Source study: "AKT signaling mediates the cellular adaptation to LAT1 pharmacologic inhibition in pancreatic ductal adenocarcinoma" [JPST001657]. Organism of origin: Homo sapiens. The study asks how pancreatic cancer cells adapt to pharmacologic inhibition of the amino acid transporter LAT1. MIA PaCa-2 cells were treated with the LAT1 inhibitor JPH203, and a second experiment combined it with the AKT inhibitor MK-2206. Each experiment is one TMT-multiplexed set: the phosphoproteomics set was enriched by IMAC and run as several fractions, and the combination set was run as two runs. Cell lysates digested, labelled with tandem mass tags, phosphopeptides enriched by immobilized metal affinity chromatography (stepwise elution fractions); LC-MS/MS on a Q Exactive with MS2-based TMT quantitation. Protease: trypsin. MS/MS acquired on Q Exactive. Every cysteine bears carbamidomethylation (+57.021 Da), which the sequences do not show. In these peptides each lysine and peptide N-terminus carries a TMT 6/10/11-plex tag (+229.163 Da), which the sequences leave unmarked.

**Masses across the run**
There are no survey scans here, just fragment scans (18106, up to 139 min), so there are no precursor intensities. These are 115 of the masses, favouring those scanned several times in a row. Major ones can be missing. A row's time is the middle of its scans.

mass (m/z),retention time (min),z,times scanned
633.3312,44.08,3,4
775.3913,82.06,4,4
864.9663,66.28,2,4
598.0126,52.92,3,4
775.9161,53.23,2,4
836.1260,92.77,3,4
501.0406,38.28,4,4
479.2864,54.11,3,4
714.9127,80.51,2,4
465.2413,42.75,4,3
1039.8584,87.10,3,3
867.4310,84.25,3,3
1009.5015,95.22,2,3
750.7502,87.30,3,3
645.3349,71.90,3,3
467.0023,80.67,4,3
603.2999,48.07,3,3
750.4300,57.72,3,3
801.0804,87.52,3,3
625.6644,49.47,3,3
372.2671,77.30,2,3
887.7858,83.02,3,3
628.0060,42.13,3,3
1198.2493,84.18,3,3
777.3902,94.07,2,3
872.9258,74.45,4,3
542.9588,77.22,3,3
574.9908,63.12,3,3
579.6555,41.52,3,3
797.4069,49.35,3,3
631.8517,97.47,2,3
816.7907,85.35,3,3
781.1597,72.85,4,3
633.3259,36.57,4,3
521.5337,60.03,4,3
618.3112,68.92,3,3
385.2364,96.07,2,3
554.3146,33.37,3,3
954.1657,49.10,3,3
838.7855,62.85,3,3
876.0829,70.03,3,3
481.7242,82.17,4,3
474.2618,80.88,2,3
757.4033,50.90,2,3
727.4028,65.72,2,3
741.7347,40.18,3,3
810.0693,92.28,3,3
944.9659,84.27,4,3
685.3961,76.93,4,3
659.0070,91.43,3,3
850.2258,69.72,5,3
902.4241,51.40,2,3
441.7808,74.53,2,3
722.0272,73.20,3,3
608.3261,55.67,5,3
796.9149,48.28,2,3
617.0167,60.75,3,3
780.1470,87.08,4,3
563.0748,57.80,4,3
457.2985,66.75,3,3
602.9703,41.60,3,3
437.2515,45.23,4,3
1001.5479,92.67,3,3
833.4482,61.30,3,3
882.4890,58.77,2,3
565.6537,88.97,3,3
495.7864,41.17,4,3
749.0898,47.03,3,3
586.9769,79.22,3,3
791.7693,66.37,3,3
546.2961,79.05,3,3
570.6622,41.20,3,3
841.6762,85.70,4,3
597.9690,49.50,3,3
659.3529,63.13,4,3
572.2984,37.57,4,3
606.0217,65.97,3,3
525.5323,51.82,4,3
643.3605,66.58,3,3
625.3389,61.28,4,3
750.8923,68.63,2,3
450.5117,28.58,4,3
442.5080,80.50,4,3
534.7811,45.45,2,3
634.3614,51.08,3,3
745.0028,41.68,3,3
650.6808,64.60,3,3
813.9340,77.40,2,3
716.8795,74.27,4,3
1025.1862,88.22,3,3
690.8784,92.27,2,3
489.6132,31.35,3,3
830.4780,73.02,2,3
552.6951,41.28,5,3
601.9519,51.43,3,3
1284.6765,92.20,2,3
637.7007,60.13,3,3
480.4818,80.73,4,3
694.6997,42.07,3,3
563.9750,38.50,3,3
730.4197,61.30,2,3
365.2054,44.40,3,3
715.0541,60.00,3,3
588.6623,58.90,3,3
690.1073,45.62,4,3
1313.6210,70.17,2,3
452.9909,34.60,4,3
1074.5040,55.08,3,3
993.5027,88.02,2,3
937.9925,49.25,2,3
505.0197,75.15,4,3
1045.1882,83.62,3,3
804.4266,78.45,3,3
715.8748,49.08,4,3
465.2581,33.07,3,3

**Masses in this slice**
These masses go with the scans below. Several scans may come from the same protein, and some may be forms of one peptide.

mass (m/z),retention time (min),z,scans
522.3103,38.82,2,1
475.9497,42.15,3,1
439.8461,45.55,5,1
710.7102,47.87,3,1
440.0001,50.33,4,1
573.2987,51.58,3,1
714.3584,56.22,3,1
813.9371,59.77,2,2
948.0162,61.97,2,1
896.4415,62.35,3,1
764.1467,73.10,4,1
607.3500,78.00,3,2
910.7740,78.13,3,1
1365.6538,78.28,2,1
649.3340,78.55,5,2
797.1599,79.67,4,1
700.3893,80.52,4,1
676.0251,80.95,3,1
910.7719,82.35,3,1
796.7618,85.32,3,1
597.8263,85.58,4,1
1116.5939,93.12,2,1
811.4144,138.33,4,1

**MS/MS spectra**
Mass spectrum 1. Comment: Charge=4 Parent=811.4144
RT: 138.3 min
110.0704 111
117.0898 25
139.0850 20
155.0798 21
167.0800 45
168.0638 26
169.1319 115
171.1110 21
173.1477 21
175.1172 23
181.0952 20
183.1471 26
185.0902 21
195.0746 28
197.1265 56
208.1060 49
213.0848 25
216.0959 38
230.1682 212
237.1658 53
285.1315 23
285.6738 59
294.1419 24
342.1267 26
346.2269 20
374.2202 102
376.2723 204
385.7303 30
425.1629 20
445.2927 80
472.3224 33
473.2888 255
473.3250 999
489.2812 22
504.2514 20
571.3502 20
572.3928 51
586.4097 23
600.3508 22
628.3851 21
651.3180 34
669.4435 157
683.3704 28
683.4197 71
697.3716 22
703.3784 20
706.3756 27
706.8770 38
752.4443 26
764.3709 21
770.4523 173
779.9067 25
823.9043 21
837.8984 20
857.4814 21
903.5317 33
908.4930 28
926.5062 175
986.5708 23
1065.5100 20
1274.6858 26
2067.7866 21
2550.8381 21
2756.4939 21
Possible peptides: {"GSVPLSSS(+79.97)PPATHFPDETEITNPVPK": "85%", "other": "15%"}
Source protein: DNA topoisomerase 2-alpha (TOP2A, P11388)
Explained peaks:
imm(H)	110.0704
internal-VP-CO	169.1319
internal-PD-CO	185.0902
internal-VP	197.1265
internal-PD	213.0848
internal-TN	216.0959
tag ion	230.1682
y(2)++	237.1658
internal-HF	285.1315
internal-PDE	342.1267
a(2)	346.2269
b(2)	374.2202
y(1)	376.2723
a(3)	445.2927
b(3)	473.2888
y(2)	473.3250
internal-PPATH	504.2514
y(3)	572.3928
internal-PPATHF	651.3180
y(4)	669.4435
b(5)	683.4197
b(6)-H2O	752.4443
b(13)++	764.3709
b(6)	770.4523
b(14)++	837.8984
b(7)	857.4814
b(8)-H3PO4	926.5062

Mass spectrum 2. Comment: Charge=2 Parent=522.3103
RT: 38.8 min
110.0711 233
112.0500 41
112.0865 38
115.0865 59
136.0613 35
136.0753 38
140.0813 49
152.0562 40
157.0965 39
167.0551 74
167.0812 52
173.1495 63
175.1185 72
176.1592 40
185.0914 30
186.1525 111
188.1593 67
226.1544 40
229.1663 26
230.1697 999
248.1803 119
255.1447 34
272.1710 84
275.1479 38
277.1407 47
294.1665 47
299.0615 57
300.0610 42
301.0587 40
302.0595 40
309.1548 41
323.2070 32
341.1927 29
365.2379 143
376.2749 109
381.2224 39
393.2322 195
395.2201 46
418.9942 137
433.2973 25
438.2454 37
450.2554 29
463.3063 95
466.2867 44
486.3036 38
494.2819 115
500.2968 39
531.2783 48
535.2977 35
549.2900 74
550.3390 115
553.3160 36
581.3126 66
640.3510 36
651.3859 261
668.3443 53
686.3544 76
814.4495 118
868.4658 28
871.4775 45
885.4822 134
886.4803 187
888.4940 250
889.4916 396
Possible peptides: no confident match

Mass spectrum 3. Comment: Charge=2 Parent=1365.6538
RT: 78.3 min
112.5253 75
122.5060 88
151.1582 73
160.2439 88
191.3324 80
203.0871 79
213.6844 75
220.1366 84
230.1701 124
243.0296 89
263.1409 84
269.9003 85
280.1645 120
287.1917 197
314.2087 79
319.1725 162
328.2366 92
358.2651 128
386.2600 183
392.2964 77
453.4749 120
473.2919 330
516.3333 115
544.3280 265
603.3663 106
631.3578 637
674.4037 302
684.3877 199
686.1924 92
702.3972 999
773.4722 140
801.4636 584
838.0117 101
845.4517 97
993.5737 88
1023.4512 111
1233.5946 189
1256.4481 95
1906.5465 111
Possible peptides: {"GVSASAVPFTPSS(+79.97)PLLSCSQEGSR": "45%", "GVSASAVPFT(+79.97)PSSPLLSCSQEGSR": "35%", "GVSASAVPFTPS(+79.97)SPLLSCSQEGSR": "10%"}
The peaks do not settle the modification site.
Source protein: ARF GTPase-activating protein GIT1 (GIT1, Q9Y2X7)
Explained peaks (first sequence):
tag ion	230.1701
b(1)	287.1917
internal-LLS	314.2087
y(3)	319.1725
a(2)	358.2651
b(2)	386.2600
b(3)	473.2919
a(4)	516.3333
b(4)	544.3280
a(5)	603.3663
b(5)	631.3578
a(6)	674.4037
b(6)-H2O	684.3877
b(6)	702.3972
a(7)	773.4722
b(7)	801.4636
y(9)	1023.4512
y(11)	1233.5946

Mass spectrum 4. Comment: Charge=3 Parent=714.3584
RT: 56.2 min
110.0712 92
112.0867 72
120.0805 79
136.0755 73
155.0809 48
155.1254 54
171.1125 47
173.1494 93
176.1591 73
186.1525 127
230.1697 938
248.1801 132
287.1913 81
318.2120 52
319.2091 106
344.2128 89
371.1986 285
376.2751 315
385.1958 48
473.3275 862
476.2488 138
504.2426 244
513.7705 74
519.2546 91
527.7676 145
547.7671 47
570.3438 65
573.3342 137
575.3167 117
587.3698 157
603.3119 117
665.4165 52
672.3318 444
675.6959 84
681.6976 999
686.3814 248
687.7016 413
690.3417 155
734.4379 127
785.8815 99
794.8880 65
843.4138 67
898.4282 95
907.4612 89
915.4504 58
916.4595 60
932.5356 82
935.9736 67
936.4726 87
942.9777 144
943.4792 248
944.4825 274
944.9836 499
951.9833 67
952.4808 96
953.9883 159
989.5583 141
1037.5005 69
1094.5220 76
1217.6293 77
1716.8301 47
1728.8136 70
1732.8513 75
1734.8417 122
Possible peptides: {"GGCVS(+79.97)PERGPTFNPK": "99%"}
Source protein: Zinc finger protein 777 (ZNF777, Q9ULD5)
Explained peaks:
imm(R-NH3)	112.0867
imm(F)	120.0805
internal-GP	155.0809
tag ion	230.1697
b(1)	287.1913
b(2)	344.2128
y(1)	376.2751
y(2)	473.3275
a(3)	476.2488
b(3)	504.2426
b(8)-H3PO4++	527.7676
y(3)-NH3	570.3438
y(8)++	573.3342
a(4)	575.3167
y(3)	587.3698
b(4)	603.3119
b(5)-H3PO4	672.3318
precursor-H3PO4+++	681.6976
y(10)++	686.3814
y(4)	734.4379
b(13)-H3PO4++	785.8815
b(7)-H3PO4	898.4282
y(6)	932.5356
y(7)	989.5583

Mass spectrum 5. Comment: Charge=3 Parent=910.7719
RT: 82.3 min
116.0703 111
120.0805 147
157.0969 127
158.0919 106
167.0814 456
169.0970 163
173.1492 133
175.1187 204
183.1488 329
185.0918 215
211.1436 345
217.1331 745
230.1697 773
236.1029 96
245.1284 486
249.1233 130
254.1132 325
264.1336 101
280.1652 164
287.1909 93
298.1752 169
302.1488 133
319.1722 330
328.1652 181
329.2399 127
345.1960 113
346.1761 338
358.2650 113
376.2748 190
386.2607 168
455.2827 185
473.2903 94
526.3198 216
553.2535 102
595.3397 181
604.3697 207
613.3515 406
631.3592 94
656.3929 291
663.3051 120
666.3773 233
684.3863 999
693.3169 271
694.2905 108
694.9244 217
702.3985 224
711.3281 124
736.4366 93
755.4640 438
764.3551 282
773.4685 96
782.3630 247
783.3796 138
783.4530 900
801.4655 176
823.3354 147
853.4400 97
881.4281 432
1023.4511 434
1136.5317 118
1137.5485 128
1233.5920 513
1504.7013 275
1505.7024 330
Possible peptides: {"GVS(+79.97)ASAVPFTPSSPLLSCSQEGSR": "99%"}
Source protein: ARF GTPase-activating protein GIT1 (GIT1, Q9Y2X7)
Explained peaks:
imm(F)	120.0805
internal-PS-CO	157.0969
y(1)-NH3	158.0919
internal-PS-H2O	167.0814
y(1)	175.1187
internal-PL-CO	183.1488
internal-PS	185.0918
internal-PL	211.1436
internal-PF-CO	217.1331
tag ion	230.1697
internal-PF	245.1284
internal-FT	249.1233
internal-SPL-H2O	280.1652
b(1)	287.1909
internal-SPL	298.1752
y(3)-NH3	302.1488
y(3)	319.1722
internal-PFT-H2O	328.1652
internal-PFT	346.1761
a(2)	358.2650
b(2)	386.2607
b(3)-H3PO4	455.2827
b(4)-H3PO4	526.3198
b(3)	553.2535
internal-PSSPLL	595.3397
b(5)-H3PO4	613.3515
y(6)	663.3051
b(6)-H3PO4	684.3863
b(5)-H2O	693.3169
b(5)	711.3281
b(6)-H2O	764.3551
b(6)	782.3630
b(7)-H3PO4	783.4530
y(7)	823.3354
a(7)	853.4400
b(7)	881.4281
y(9)	1023.4511
y(10)	1136.5317
y(11)	1233.5920
y(14)	1504.7013
y(14) M+1	1505.7024

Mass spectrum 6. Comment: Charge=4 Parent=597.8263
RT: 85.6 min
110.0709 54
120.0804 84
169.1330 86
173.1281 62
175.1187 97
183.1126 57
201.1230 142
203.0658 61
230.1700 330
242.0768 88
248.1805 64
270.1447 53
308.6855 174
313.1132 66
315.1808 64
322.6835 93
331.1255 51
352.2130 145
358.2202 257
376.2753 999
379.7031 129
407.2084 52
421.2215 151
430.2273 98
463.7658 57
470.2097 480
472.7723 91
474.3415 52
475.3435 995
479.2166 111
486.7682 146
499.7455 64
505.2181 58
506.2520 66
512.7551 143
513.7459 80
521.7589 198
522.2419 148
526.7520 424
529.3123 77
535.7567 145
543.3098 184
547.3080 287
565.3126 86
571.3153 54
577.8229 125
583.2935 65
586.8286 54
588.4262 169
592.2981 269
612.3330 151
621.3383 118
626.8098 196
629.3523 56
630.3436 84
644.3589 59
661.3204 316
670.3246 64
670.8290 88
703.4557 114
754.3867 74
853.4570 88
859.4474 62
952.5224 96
Possible peptides: {"RSSS(+79.97)ETILSSLAGSDIVK": "55%", "RSS(+79.97)SETILSSLAGSDIVK": "25%", "RS(+79.97)SSETILSSLAGSDIVK": "20%"}
The peaks do not settle the modification site.
Source protein: Cerebellar degeneration-related protein 2 (CDR2, Q01850)
Explained peaks (first sequence):
internal-LS-CO	173.1281
internal-LS-H2O	183.1126
internal-LS	201.1230
internal-SD	203.0658
tag ion	230.1700
b(4)-H3PO4++	315.1808
internal-AGSD	331.1255
y(1)	376.2753
b(5)-H3PO4++	379.7031
b(6)-H3PO4++	430.2273
b(6)-H2O++	470.2097
y(2)	475.3435
b(6)++	479.2166
b(7)-H3PO4++	486.7682
b(7)-H2O++	526.7520
b(7)++	535.7567
b(3)-NH3	543.3098
b(8)-H2O++	583.2935
b(9)-H3PO4++	586.8286
y(3)	588.4262
b(8)++	592.2981
b(9)-H2O++	626.8098
b(4)-H3PO4	629.3523
b(10)-H3PO4++	630.3436
b(10)-H2O++	670.3246
b(10)-H2O++ M+1	670.8290
y(4)	703.4557
b(6)-H3PO4	859.4474

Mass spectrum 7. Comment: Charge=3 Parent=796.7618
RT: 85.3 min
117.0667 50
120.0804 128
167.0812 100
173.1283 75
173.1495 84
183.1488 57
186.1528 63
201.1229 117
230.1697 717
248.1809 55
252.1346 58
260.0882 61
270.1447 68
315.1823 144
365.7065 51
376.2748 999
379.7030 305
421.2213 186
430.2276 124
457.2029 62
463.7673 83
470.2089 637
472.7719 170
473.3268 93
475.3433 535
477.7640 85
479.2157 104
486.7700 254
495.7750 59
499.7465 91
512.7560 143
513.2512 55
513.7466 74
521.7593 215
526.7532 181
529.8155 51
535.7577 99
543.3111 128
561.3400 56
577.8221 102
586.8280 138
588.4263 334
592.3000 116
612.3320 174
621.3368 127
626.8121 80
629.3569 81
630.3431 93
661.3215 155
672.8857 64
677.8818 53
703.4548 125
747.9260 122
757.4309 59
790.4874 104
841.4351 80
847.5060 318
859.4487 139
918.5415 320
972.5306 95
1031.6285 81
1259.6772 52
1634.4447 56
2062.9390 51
Possible peptides: {"RSSS(+79.97)ETILSSLAGSDIVK": "65%", "RSS(+79.97)SETILSSLAGSDIVK": "20%", "RS(+79.97)SSETILSSLAGSDIVK": "10%"}
The peaks do not settle the modification site.
Source protein: Cerebellar degeneration-related protein 2 (CDR2, Q01850)
Explained peaks (first sequence):
internal-LS-CO	173.1283
internal-LS	201.1229
tag ion	230.1697
internal-GSD	260.0882
b(4)-H3PO4++	315.1823
y(1)	376.2748
b(5)-H3PO4++	379.7030
b(6)-H3PO4++	430.2276
b(6)-H2O++	470.2089
y(2)	475.3433
b(6)++	479.2157
b(7)-H3PO4++	486.7700
b(7)-H2O++	526.7532
b(7)++	535.7577
b(3)-NH3	543.3111
b(9)-H3PO4++	586.8280
y(3)	588.4263
b(8)++	592.3000
b(9)-H2O++	626.8121
b(4)-H3PO4	629.3569
b(10)-H3PO4++	630.3431
y(4)	703.4548
y(5)	790.4874
y(6)	847.5060
b(6)-H3PO4	859.4487
y(7)	918.5415
b(7)-H3PO4	972.5306
y(8)	1031.6285
b(10)-H3PO4	1259.6772

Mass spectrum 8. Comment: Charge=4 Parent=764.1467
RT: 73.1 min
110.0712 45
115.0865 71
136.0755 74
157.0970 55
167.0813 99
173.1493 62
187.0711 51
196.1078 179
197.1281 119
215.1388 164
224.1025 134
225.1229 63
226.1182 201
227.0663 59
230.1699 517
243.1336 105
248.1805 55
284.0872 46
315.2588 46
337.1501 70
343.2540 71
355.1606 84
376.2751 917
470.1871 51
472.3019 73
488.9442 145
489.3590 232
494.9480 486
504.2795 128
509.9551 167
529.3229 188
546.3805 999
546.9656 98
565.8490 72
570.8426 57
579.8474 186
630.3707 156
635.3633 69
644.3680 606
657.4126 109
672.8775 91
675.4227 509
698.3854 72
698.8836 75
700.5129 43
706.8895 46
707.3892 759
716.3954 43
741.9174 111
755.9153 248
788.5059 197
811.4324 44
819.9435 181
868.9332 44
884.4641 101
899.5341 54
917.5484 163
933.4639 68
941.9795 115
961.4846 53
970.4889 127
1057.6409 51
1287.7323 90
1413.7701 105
Possible peptides: {"IKNENTEGS(+79.97)PQEDGVELEGLK": "99%"}
Source protein: DNA topoisomerase 2-alpha (TOP2A, P11388)
Explained peaks:
internal-GV	157.0970
internal-EG	187.0711
internal-EL-CO	215.1388
internal-EL-H2O	225.1229
internal-PQ	226.1182
tag ion	230.1699
internal-EL	243.1336
a(1)	315.2588
internal-PQE-H2O	337.1501
b(1)	343.2540
internal-PQE	355.1606
y(1)	376.2751
internal-PQED	470.1871
b(4)++	472.3019
y(2)	489.3590
b(5)++	529.3229
y(3)	546.3805
b(6)-H2O++	570.8426
b(6)++	579.8474
b(7)-H2O++	635.3633
b(7)++	644.3680
y(4)-H2O	657.4126
b(8)++	672.8775
y(4)	675.4227
b(2)	700.5129
b(9)-H3PO4++	707.3892
b(10)-H3PO4++	755.9153
y(5)	788.5059
b(11)-H3PO4++	819.9435
b(11)++	868.9332
b(12)-H3PO4++	884.4641
y(6)-H2O	899.5341
y(6)	917.5484
b(13)-H3PO4++	941.9795
b(14)-H3PO4++	970.4889
b(5)	1057.6409
b(7)	1287.7323
b(9)-H3PO4	1413.7701

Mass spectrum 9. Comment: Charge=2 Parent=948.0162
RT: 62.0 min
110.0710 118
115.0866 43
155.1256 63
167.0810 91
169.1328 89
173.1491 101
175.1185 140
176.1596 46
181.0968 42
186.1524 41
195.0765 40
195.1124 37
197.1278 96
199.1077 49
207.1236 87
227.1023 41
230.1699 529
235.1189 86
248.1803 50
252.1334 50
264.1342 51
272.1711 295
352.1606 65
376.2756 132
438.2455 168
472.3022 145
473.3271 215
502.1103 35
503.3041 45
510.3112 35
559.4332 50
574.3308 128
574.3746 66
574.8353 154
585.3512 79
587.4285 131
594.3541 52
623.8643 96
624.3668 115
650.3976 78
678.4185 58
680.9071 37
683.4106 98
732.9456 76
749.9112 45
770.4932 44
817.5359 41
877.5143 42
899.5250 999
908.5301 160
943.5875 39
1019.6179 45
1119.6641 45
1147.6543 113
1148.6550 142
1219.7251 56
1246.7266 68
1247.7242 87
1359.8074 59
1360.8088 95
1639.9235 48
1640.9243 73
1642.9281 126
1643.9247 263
Possible peptides: {"KTQMAEVLPS(+79.97)PR": "99%"}
Source protein: DNA topoisomerase 2-alpha (TOP2A, P11388)
Explained peaks:
y(1)	175.1185
tag ion	230.1699
y(2)	272.1711
y(4)-H3PO4	438.2455
a(1)	559.4332
b(6)++	574.3308
b(6)++ M+1	574.8353
b(1)	587.4285
b(7)++	623.8643
b(7)++ M+1	624.3668
y(6)-H3PO4	650.3976
a(6)	1119.6641
b(6)	1147.6543
b(6) M+1	1148.6550
b(7)	1246.7266
b(7) M+1	1247.7242
b(8)	1359.8074
b(8) M+1	1360.8088

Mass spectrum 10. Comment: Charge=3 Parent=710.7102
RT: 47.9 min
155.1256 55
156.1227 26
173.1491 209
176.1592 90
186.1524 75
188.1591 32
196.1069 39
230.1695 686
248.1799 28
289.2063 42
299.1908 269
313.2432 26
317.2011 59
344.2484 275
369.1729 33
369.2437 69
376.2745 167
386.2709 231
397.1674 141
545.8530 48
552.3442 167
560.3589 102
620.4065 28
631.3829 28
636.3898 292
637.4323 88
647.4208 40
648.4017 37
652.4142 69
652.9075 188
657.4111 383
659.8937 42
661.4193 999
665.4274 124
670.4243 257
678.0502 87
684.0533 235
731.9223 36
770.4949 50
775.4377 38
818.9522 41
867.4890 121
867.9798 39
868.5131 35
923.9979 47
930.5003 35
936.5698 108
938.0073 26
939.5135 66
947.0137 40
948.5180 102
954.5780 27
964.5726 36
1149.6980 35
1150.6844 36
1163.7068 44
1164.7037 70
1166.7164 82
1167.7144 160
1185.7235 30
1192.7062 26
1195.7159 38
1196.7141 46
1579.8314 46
Possible peptides: {"S(+79.97)PSSGSGGGGPKPYK": "85%", "other": "15%"}
Source protein: Zinc finger protein 777 (ZNF777, Q9ULD5)
Explained peaks:
tag ion	230.1695
a(1)	369.1729
y(1)	376.2745
b(1)	397.1674
y(5)++	545.8530
y(8)++	631.3829
y(3)	636.3898
y(9)++	659.8937
precursor-H3PO4+++	678.0502
y(11)++	731.9223
y(12)++	775.4377
y(13)++	818.9522

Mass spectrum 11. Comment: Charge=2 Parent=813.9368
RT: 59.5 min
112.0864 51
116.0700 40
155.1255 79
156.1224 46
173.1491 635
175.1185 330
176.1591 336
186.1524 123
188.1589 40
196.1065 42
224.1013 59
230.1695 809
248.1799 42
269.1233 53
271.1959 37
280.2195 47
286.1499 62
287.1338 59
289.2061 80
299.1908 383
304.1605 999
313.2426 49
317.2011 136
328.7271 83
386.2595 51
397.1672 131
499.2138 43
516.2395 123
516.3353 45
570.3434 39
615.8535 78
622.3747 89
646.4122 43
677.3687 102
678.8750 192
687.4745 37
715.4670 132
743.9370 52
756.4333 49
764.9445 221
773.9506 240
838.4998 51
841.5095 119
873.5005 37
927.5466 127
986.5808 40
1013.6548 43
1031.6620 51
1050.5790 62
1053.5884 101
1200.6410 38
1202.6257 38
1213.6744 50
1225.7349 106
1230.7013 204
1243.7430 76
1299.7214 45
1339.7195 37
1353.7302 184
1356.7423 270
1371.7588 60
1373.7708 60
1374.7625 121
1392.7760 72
Possible peptides: {"S(+79.97)PFLKPDER": "99%"}
Source protein: Splicing factor, arginine/serine-rich 19 (SCAF1, Q9H7N4)
Explained peaks:
imm(R-NH3)	112.0864
y(1)	175.1185
tag ion	230.1695
y(2)-H2O	286.1499
y(2)-NH3	287.1338
y(2)	304.1605
b(1)	397.1672
y(4)-NH3	499.2138
y(4)	516.2395
internal-KPD	570.3434
y(8)++	615.8535
internal-PFLK	715.4670
precursor-H3PO4++	764.9445
y(5)	873.5005
internal-PFLKPD	927.5466
y(6)	986.5808
b(5)-H3PO4	1013.6548
y(8)-NH3	1213.6744
b(7)-H3PO4	1225.7349
y(8)	1230.7013

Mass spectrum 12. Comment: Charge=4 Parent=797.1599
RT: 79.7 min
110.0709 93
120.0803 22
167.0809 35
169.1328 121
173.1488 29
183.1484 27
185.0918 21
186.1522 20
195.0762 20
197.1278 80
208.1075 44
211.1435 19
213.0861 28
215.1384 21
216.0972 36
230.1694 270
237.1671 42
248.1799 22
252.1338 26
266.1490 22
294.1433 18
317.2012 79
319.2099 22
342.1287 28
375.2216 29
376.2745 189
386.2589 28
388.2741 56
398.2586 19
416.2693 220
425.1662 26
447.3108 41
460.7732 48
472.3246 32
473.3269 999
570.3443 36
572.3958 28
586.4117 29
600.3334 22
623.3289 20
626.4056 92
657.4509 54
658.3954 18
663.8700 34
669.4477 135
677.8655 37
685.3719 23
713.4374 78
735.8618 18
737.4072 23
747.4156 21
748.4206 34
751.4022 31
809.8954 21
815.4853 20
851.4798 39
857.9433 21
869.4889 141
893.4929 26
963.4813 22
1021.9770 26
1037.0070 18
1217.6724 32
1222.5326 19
Relative to scan 1, the neutral mass is about 57.02 Da lighter. Shared peaks include that scan's y(1), y(2), y(2)++, y(3) and y(4). Moved by the same mass, divided by the ion's charge: scan 1's b(2) to 317.2012 (b(1) here), b(3) to 416.2693 (b(2) here), b(5) to 626.4056 (b(4) here), b(6) to 713.4374 (b(5) here), b(13)++ to 735.8618 (b(12)++ here).
Possible peptides: {"SVPLSSS(+79.97)PPATHFPDETEITNPVPK": "65%", "SVPLSS(+79.97)SPPATHFPDETEITNPVPK": "15%", "other": "20%"}
The peaks do not settle the modification site.
Source protein: DNA topoisomerase 2-alpha (TOP2A, P11388), if the peptide is right
Explained peaks (first sequence):
imm(H)	110.0709
imm(F)	120.0803
internal-VP-CO	169.1328
internal-PL-CO	183.1484
internal-PD-CO	185.0918
internal-VP	197.1278
internal-PL	211.1435
internal-PD	213.0861
internal-IT	215.1384
internal-TN	216.0972
tag ion	230.1694
y(2)++	237.1671
internal-PPA	266.1490
b(1)	317.2012
internal-PDE	342.1287
y(1)	376.2745
a(2)	388.2741
b(2)-H2O	398.2586
b(2)	416.2693
y(2)	473.3269
y(3)	572.3958
b(4)	626.4056
y(4)	669.4477
b(5)	713.4374
b(12)++	735.8618
b(7)-H3PO4	869.4889

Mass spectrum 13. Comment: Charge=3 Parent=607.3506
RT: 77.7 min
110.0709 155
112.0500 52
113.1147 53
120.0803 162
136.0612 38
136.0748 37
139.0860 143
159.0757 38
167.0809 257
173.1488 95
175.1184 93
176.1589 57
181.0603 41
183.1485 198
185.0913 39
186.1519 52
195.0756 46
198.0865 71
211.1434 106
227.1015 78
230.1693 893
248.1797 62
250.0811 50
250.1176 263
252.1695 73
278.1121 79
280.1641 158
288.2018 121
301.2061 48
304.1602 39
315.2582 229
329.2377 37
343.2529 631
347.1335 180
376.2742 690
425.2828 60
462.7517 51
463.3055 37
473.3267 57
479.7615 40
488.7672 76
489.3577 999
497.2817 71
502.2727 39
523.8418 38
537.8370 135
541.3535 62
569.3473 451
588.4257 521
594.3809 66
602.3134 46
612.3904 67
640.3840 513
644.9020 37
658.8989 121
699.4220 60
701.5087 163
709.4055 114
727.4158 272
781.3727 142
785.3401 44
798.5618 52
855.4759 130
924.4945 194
Possible peptides: {"LPEASQS(+79.97)PLVLK": "99%"}
Source protein: Metastasis-associated protein MTA1 (MTA1, Q13330)
Explained peaks:
internal-AS	159.0757
internal-PL-CO	183.1485
internal-PL	211.1434
internal-PE	227.1015
tag ion	230.1693
a(1)	315.2582
b(1)	343.2529
y(1)	376.2742
y(2)	489.3577
a(3)	541.3535
b(3)	569.3473
y(3)	588.4257
a(4)	612.3904
b(4)	640.3840
a(5)	699.4220
y(4)	701.5087
b(5)-H2O	709.4055
b(5)	727.4158
y(5)	798.5618
b(6)	855.4759
b(7)-H3PO4	924.4945

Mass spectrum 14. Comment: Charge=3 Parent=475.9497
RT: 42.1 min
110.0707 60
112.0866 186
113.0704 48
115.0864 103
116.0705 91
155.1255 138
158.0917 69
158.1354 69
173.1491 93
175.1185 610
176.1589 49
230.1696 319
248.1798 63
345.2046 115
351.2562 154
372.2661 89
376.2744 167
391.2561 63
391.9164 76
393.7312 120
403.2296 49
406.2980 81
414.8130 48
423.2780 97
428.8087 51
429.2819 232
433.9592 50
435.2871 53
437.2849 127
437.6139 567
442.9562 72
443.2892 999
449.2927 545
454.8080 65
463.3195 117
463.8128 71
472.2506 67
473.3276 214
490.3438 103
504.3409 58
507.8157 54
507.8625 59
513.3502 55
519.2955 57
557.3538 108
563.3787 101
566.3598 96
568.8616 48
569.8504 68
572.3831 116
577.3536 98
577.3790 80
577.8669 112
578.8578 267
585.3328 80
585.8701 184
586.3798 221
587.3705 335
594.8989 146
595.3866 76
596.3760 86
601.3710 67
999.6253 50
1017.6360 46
Possible peptides: {"KRLS(+79.97)VER": "95%"}
Source protein: DNA topoisomerase 2-alpha (TOP2A, P11388)
Explained peaks:
imm(R-NH3)	112.0866
y(1)-NH3	158.0917
y(1)	175.1185
tag ion	230.1696
b(2)++	372.2661
y(3)	403.2296
b(3)++	428.8087
precursor-H3PO4+++	443.2892
b(4)-H3PO4++	463.3195
y(4)-H3PO4	472.2506
b(6)-H3PO4++	577.3790
y(5)-H3PO4	585.3328

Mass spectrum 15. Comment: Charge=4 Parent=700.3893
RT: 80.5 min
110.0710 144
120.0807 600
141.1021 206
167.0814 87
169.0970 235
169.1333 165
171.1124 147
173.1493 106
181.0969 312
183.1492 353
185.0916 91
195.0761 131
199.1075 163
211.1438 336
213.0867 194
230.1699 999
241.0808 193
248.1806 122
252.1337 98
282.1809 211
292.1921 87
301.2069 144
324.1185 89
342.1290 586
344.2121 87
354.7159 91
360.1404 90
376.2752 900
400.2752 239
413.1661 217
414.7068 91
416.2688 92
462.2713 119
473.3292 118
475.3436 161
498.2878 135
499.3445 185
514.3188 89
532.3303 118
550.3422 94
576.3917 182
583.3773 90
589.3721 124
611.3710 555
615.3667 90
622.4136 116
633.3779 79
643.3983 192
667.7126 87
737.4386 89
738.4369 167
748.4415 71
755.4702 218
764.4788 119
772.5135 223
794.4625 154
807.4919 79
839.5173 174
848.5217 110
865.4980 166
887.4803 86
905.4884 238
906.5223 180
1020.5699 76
Possible peptides: {"AVVSGFDFDS(+79.97)PTSSKKK selected as M+2": "45%", "AVVSGFDFDSPTS(+79.97)SKKK selected as M+2": "10%", "AVVSGFDFDSPT(+79.97)SSKKK selected as M+2": "10%", "AVVSGFDFDSPTSS(+79.97)KKK selected as M+2": "5%", "other": "30%"}
The peaks do not settle the modification site.
Source protein: Rho guanine nucleotide exchange factor 26 (ARHGEF26, Q96DR7), if the peptide is right
Explained peaks (first sequence):
imm(F)	120.0807
tag ion	230.1699
b(1)	301.2069
y(1)	376.2752
b(2)	400.2752
b(3)	499.3445
internal-SSK-H2O	514.3188
internal-SSK	532.3303
internal-TSSK	633.3779
b(5)	643.3983
b(7)-H2O	887.4803
b(7)	905.4884

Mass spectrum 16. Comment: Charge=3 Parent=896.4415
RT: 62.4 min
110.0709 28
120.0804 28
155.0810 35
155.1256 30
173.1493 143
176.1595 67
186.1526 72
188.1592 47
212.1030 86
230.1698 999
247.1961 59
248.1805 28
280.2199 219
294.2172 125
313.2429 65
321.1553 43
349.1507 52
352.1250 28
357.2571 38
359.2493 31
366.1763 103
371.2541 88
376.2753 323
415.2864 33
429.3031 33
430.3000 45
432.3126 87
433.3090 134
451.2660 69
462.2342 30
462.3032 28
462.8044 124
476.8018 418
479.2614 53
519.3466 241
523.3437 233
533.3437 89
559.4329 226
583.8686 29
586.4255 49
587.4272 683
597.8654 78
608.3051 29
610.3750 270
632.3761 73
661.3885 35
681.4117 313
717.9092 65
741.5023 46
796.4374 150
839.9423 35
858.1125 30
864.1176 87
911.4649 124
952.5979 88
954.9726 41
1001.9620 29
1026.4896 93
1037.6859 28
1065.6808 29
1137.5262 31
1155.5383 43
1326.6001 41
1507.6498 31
Possible peptides: {"KPGPNIES(+79.97)GNEDDDASFK": "99%"}
Source protein: Eukaryotic translation initiation factor 5B (EIF5B, O60841)
Explained peaks:
imm(F)	120.0804
internal-PG	155.0810
internal-PN	212.1030
tag ion	230.1698
b(1)++	294.2172
y(1)-NH3	359.2493
internal-PGPN	366.1763
b(3)++	371.2541
y(1)	376.2753
b(5)++	476.8018
internal-PGPNI	479.2614
y(2)	523.3437
b(6)++	533.3437
a(1)	559.4329
b(1)	587.4272
b(7)++	597.8654
internal-PGPNIE	608.3051
y(3)	610.3750
b(8)-H3PO4++	632.3761
y(4)	681.4117
b(10)-H3PO4++	717.9092
b(3)	741.5023
y(5)	796.4374
b(12)-H3PO4++	839.9423
y(6)	911.4649
b(5)	952.5979
b(14)-H3PO4++	954.9726
y(17)-H3PO4++	1001.9620
y(7)	1026.4896
a(6)	1037.6859
b(6)	1065.6808
y(8)-H2O	1137.5262
y(8)	1155.5383
y(10)	1326.6001

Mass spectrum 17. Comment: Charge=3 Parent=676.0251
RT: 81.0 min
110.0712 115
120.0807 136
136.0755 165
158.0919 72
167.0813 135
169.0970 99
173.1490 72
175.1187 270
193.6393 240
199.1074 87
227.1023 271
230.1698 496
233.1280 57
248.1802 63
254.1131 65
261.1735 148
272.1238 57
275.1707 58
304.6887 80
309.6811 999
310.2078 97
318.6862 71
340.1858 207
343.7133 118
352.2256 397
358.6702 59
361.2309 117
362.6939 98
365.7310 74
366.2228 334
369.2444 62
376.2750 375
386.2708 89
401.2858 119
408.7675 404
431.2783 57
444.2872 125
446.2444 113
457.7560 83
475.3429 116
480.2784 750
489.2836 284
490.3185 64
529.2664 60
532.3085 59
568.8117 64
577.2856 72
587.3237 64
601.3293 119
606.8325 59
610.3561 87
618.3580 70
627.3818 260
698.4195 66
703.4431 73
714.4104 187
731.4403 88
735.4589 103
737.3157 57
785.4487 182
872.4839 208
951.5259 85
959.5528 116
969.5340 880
Possible peptides: no confident match

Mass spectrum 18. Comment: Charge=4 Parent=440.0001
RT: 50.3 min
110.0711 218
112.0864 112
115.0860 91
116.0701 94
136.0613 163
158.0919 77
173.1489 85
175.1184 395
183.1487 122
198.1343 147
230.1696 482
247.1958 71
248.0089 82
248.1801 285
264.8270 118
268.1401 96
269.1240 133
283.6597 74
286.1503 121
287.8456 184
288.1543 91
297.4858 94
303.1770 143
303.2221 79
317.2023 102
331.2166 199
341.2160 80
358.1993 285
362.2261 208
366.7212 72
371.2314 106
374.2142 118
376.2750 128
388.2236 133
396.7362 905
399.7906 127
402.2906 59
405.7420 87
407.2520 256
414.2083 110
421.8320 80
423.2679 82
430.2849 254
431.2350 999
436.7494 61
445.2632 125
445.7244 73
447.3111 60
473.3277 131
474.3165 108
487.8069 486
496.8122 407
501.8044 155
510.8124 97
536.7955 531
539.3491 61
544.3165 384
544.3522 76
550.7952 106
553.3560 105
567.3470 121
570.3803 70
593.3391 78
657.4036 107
Possible peptides: {"TVHRS(+79.97)PLLLGAQR": "99%"}
Source protein: Rho guanine nucleotide exchange factor 26 (ARHGEF26, Q96DR7)
Explained peaks:
imm(H)	110.0711
imm(R-NH3)	112.0864
y(1)-NH3	158.0919
y(1)	175.1184
tag ion	230.1696
y(2)-NH3	286.1503
b(5)+++	297.4858
y(2)	303.1770
a(1)	303.2221
b(1)	331.2166
b(4)++	362.2261
y(3)	374.2142
b(5)-H3PO4++	396.7362
a(2)	402.2906
y(4)-NH3	414.2083
b(2)	430.2849
y(4)	431.2350
b(6)-H3PO4++	445.2632
b(5)++	445.7244
b(7)-H3PO4++	501.8044
a(3)	539.3491
y(5)	544.3165
b(7)++	550.7952
b(3)	567.3470
y(6)	657.4036

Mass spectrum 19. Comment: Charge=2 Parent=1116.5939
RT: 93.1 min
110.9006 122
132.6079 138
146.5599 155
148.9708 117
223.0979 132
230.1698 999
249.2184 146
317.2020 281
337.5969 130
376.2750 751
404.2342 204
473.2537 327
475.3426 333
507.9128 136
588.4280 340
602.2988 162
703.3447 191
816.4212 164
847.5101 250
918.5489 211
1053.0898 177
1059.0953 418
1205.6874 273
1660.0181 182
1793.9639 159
Possible peptides: {"SSS(+79.97)ETILSSLAGSDIVK": "75%", "SSSET(+79.97)ILSSLAGSDIVK": "20%"}
The peaks do not settle the modification site.
Source protein: Cerebellar degeneration-related protein 2 (CDR2, Q01850)
Explained peaks (first sequence):
tag ion	230.1698
b(1)	317.2020
y(1)	376.2750
b(2)	404.2342
b(3)-H3PO4	473.2537
y(2)	475.3426
y(3)	588.4280
b(4)-H3PO4	602.2988
b(5)-H3PO4	703.3447
b(6)-H3PO4	816.4212
y(6)	847.5101
y(7)	918.5489
y(10)	1205.6874

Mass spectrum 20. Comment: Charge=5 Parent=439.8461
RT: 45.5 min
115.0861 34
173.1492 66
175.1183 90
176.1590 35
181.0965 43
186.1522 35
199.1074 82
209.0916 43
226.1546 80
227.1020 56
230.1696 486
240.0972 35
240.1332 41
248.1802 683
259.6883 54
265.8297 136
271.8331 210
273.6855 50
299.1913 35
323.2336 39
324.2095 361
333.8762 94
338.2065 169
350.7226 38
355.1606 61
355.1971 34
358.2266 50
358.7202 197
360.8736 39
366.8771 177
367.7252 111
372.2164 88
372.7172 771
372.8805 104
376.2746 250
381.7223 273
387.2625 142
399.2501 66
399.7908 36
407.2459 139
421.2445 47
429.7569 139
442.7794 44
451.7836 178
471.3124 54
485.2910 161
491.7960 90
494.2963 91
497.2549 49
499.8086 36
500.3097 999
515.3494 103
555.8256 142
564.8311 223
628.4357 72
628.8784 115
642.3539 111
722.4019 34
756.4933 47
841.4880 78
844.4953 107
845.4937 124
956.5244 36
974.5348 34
Possible peptides: unknown

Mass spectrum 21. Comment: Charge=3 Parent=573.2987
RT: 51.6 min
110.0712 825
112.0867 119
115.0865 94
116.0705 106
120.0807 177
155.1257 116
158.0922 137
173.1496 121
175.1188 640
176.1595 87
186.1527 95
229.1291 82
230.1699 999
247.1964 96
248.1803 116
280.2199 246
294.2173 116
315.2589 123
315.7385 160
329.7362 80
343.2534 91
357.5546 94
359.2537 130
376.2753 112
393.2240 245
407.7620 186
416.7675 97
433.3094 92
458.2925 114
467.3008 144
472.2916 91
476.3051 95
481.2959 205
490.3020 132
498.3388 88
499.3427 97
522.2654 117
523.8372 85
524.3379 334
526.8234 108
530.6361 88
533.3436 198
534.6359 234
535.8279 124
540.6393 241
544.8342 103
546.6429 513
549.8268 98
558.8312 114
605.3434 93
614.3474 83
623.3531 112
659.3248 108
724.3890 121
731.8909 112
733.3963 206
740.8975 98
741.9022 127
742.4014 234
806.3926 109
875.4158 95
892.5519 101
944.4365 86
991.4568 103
Possible peptides: {"KASS(+79.97)FHEFAR": "95%"}
Source protein: TBC1 domain family member 22B (TBC1D22B, Q9NU19)
Explained peaks:
imm(H)	110.0712
imm(R-NH3)	112.0867
imm(F)	120.0807
y(1)-NH3	158.0922
y(1)	175.1188
y(2)-NH3	229.1291
tag ion	230.1699
b(1)++	294.2173
b(2)++	329.7362
y(3)	393.2240
b(4)-H3PO4++	407.7620
b(5)-H3PO4++	481.2959
y(4)	522.2654
precursor-H3PO4+++	540.6393
b(6)-H3PO4++	549.8268
b(7)-H3PO4++	614.3474
y(5)	659.3248
y(6)	806.3926
y(7)-H3PO4	875.4158

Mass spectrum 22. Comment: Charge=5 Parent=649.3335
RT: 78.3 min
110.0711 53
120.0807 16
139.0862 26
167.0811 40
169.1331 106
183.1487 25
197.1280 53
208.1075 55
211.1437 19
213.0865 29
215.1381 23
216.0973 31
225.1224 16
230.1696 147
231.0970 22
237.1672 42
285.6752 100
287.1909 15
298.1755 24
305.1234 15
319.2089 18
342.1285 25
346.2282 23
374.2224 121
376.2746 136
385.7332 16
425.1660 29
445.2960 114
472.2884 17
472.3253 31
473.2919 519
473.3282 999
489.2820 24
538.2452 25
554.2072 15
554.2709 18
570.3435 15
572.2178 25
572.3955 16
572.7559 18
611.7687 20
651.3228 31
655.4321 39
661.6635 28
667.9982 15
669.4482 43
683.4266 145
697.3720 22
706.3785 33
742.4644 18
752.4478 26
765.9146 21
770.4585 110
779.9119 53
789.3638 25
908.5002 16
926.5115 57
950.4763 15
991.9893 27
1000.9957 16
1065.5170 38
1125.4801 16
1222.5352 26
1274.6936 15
The same neutral mass as scan 1, in a different charge state, but 60 min earlier. Shared peaks include that scan's b(3), b(5), b(6), y(1), y(2), y(2)++, y(3) and y(4).
Possible peptides: {"GSVPLSSS(+79.97)PPATHFPDETEITNPVPK": "60%", "GSVPLSSSPPATHFPDETEIT(+79.97)NPVPK": "10%", "GSVPLSS(+79.97)SPPATHFPDETEITNPVPK": "10%", "GSVPLSSSPPATHFPDET(+79.97)EITNPVPK": "5%", "other": "15%"}
The peaks do not settle the modification site.
Source protein: DNA topoisomerase 2-alpha (TOP2A, P11388)
Explained peaks (first sequence):
imm(H)	110.0711
imm(F)	120.0807
internal-VP-CO	169.1331
internal-PL-CO	183.1487
internal-VP	197.1280
internal-PL	211.1437
internal-PD	213.0865
internal-IT	215.1381
internal-TN	216.0973
tag ion	230.1696
internal-ET	231.0970
y(2)++	237.1672
b(1)	287.1909
internal-PLS	298.1755
internal-PDE	342.1285
a(2)	346.2282
b(2)	374.2224
y(1)	376.2746
a(3)	445.2960
b(3)	473.2919
y(2)	473.3282
internal-PATHF	554.2709
b(4)	570.3435
internal-PDETE	572.2178
y(3)	572.3955
internal-PPATHF	651.3228
a(5)	655.4321
y(4)	669.4482
b(5)	683.4266
a(6)	742.4644
b(6)-H2O	752.4478
b(6)	770.4585
b(8)-H3PO4	926.5115

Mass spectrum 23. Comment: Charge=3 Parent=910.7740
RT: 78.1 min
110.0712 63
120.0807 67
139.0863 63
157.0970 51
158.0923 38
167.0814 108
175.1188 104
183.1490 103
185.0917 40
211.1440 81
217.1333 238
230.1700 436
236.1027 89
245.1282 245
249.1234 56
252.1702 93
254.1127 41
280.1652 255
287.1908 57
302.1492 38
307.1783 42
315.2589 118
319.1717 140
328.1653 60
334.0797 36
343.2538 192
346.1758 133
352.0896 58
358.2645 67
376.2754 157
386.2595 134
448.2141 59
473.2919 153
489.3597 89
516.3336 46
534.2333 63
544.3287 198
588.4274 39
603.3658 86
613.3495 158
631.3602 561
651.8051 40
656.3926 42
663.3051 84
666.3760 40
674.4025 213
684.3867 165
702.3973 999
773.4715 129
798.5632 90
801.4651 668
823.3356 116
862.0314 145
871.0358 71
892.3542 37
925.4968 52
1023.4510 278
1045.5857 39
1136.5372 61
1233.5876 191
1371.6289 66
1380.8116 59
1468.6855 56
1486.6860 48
The same precursor as scan 5, but 4 min earlier. A modification may sit on another residue here, which would move the fragments between the two sites. Recurring here: that scan's b(2), y(1), y(3), y(6), y(7), y(9), y(10) and y(11).
Possible peptides: {"GVSASAVPFTPSS(+79.97)PLLSCSQEGSR": "90%", "GVSASAVPFTPS(+79.97)SPLLSCSQEGSR": "5%"}
The peaks do not settle the modification site.
Source protein: ARF GTPase-activating protein GIT1 (GIT1, Q9Y2X7)
Explained peaks (first sequence):
imm(F)	120.0807
internal-PS-CO	157.0970
y(1)-NH3	158.0923
internal-PS-H2O	167.0814
y(1)	175.1188
internal-PL-CO	183.1490
internal-PS	185.0917
internal-PL	211.1440
internal-PF-CO	217.1333
tag ion	230.1700
internal-PF	245.1282
internal-FT	249.1234
b(1)	287.1908
y(3)-NH3	302.1492
y(3)	319.1717
internal-PFT-H2O	328.1653
internal-PSS(+79.97)-H2O	334.0797
internal-PFT	346.1758
internal-PSS(+79.97)	352.0896
a(2)	358.2645
b(2)	386.2595
y(4)	448.2141
b(3)	473.2919
a(4)	516.3336
b(4)	544.3287
a(5)	603.3658
b(5)-H2O	613.3495
b(5)	631.3602
y(12)-H3PO4++	651.8051
y(6)	663.3051
a(6)	674.4025
b(6)-H2O	684.3867
b(6)	702.3973
a(7)	773.4715
b(7)	801.4651
y(7)	823.3356
y(8)-H2O	892.3542
y(9)	1023.4510
b(9)	1045.5857
y(10)	1136.5372
y(11)	1233.5876
y(14)-H3PO4	1486.6860

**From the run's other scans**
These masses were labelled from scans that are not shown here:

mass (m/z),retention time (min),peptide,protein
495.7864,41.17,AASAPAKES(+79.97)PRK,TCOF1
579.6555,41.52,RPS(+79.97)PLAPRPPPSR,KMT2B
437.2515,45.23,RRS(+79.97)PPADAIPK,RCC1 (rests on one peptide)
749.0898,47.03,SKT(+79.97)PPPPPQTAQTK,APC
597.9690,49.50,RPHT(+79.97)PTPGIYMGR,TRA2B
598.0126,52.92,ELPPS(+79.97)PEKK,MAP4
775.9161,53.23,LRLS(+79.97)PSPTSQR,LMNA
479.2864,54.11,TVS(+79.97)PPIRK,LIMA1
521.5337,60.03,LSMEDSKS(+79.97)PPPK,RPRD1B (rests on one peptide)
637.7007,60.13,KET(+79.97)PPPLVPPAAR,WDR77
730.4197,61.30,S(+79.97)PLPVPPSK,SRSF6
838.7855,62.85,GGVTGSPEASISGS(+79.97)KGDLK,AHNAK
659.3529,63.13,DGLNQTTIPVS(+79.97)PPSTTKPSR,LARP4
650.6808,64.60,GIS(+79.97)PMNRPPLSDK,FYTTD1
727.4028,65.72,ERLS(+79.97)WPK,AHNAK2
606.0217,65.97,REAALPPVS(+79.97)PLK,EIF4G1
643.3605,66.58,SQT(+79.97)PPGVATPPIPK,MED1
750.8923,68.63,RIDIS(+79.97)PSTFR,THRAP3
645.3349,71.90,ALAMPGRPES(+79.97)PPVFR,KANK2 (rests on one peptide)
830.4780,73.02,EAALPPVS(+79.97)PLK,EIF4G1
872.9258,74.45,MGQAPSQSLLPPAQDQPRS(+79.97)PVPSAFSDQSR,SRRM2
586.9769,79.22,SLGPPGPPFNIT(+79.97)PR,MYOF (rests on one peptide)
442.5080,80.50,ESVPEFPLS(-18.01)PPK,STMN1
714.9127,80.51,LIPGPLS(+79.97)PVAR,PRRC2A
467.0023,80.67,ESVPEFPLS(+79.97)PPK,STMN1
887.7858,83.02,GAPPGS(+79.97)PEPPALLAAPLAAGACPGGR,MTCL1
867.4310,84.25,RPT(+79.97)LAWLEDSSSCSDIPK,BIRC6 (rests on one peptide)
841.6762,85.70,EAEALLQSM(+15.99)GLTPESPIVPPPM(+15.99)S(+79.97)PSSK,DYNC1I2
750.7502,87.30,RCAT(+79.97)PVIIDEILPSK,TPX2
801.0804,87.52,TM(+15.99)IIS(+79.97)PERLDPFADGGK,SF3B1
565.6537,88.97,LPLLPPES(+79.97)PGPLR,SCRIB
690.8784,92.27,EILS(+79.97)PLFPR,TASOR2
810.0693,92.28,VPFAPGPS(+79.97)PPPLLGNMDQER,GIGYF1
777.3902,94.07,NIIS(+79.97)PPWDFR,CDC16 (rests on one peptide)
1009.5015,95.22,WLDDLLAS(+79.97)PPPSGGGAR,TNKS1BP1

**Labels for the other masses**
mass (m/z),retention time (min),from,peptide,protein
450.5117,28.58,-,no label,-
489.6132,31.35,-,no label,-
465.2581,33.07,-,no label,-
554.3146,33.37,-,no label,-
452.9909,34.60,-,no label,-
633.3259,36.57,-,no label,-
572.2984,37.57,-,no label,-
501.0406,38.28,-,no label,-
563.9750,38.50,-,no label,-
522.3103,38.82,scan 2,no label,-
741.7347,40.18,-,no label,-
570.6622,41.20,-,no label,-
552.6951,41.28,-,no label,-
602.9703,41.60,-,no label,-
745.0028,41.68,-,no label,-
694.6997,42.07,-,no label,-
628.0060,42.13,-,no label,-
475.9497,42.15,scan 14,KRLS(+79.97)VER,TOP2A
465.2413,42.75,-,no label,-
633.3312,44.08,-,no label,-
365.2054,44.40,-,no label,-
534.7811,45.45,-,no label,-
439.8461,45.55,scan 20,no label,-
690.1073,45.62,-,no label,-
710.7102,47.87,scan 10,S(+79.97)PSSGSGGGGPKPYK,ZNF777
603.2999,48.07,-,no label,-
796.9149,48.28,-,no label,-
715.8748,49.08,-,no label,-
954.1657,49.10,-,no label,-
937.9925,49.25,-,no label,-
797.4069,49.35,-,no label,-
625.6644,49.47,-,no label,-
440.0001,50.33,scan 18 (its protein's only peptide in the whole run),TVHRS(+79.97)PLLLGAQR,ARHGEF26 (rests on one peptide)
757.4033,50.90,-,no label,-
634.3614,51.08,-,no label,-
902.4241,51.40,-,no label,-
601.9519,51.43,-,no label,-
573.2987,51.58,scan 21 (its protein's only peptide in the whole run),KASS(+79.97)FHEFAR,TBC1D22B (rests on one peptide)
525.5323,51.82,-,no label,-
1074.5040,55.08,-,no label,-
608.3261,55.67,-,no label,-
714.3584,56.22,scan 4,GGCVS(+79.97)PERGPTFNPK,ZNF777
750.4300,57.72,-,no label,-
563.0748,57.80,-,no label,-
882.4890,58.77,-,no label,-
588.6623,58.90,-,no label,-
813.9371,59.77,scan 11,S(+79.97)PFLKPDER,SCAF1
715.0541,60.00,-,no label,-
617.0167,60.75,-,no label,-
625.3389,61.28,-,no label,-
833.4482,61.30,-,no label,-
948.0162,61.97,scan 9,KTQMAEVLPS(+79.97)PR,TOP2A
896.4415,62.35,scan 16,KPGPNIES(+79.97)GNEDDDASFK,EIF5B
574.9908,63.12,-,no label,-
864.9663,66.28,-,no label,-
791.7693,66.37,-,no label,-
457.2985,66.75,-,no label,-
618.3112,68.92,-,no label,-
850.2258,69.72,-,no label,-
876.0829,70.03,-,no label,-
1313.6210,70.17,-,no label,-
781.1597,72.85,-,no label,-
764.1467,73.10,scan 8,IKNENTEGS(+79.97)PQEDGVELEGLK,TOP2A
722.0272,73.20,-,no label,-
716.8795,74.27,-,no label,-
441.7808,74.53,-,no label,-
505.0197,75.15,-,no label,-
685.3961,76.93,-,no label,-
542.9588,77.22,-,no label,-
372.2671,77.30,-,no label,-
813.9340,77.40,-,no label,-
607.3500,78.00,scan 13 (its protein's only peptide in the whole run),LPEASQS(+79.97)PLVLK,MTA1 (rests on one peptide)
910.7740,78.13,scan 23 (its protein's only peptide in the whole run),GVSASAVPFTPSS(+79.97)PLLSCSQEGSR (site uncertain),GIT1 (rests on one peptide)
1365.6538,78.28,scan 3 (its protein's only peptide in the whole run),GVSASAVPFTPSS(+79.97)PLLSCSQEGSR (site uncertain),GIT1 (rests on one peptide)
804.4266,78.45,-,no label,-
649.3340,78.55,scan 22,GSVPLSSS(+79.97)PPATHFPDETEITNPVPK (site uncertain),TOP2A
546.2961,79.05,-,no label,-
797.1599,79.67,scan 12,SVPLSSS(+79.97)PPATHFPDETEITNPVPK (uncertain),"TOP2A, if the peptide is right"
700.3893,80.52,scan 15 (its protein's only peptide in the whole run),AVVSGFDFDS(+79.97)PTSSKKK selected as M+2 (only a guess),"ARHGEF26, if the peptide is right (rests on one peptide)"
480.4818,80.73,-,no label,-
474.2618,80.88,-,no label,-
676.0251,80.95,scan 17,no label,-
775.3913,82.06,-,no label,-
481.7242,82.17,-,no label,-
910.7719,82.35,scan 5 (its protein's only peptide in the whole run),GVS(+79.97)ASAVPFTPSSPLLSCSQEGSR,GIT1 (rests on one peptide)
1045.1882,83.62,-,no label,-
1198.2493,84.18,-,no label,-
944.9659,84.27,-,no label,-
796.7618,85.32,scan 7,RSSS(+79.97)ETILSSLAGSDIVK (site uncertain),CDR2
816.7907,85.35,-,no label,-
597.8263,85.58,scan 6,RSSS(+79.97)ETILSSLAGSDIVK (site uncertain),CDR2
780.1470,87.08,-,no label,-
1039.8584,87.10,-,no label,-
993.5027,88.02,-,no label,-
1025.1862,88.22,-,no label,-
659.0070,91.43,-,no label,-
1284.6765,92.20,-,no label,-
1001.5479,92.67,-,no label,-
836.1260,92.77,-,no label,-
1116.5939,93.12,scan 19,SSS(+79.97)ETILSSLAGSDIVK (site uncertain),CDR2
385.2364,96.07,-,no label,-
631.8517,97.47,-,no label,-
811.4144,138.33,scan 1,GSVPLSSS(+79.97)PPATHFPDETEITNPVPK,TOP2A

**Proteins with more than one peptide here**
- Scans 1, 8, 9, 14 and 22: 4 peptides of DNA topoisomerase 2-alpha (TOP2A, P11388). These scans cover residues 26-32, 1204-1215, 1239-1259 and 1386-1411 of its 1531 residues. Scan 12 may belong here too.
- Scans 4 and 10: 2 peptides of Zinc finger protein 777 (ZNF777, Q9ULD5). These scans cover residues 600-614 and 623-637 of its 831 residues.
- Scans 6, 7 and 19: 2 peptides of Cerebellar degeneration-related protein 2 (CDR2, Q01850). These scans cover residues 308-325 of its 454 residues.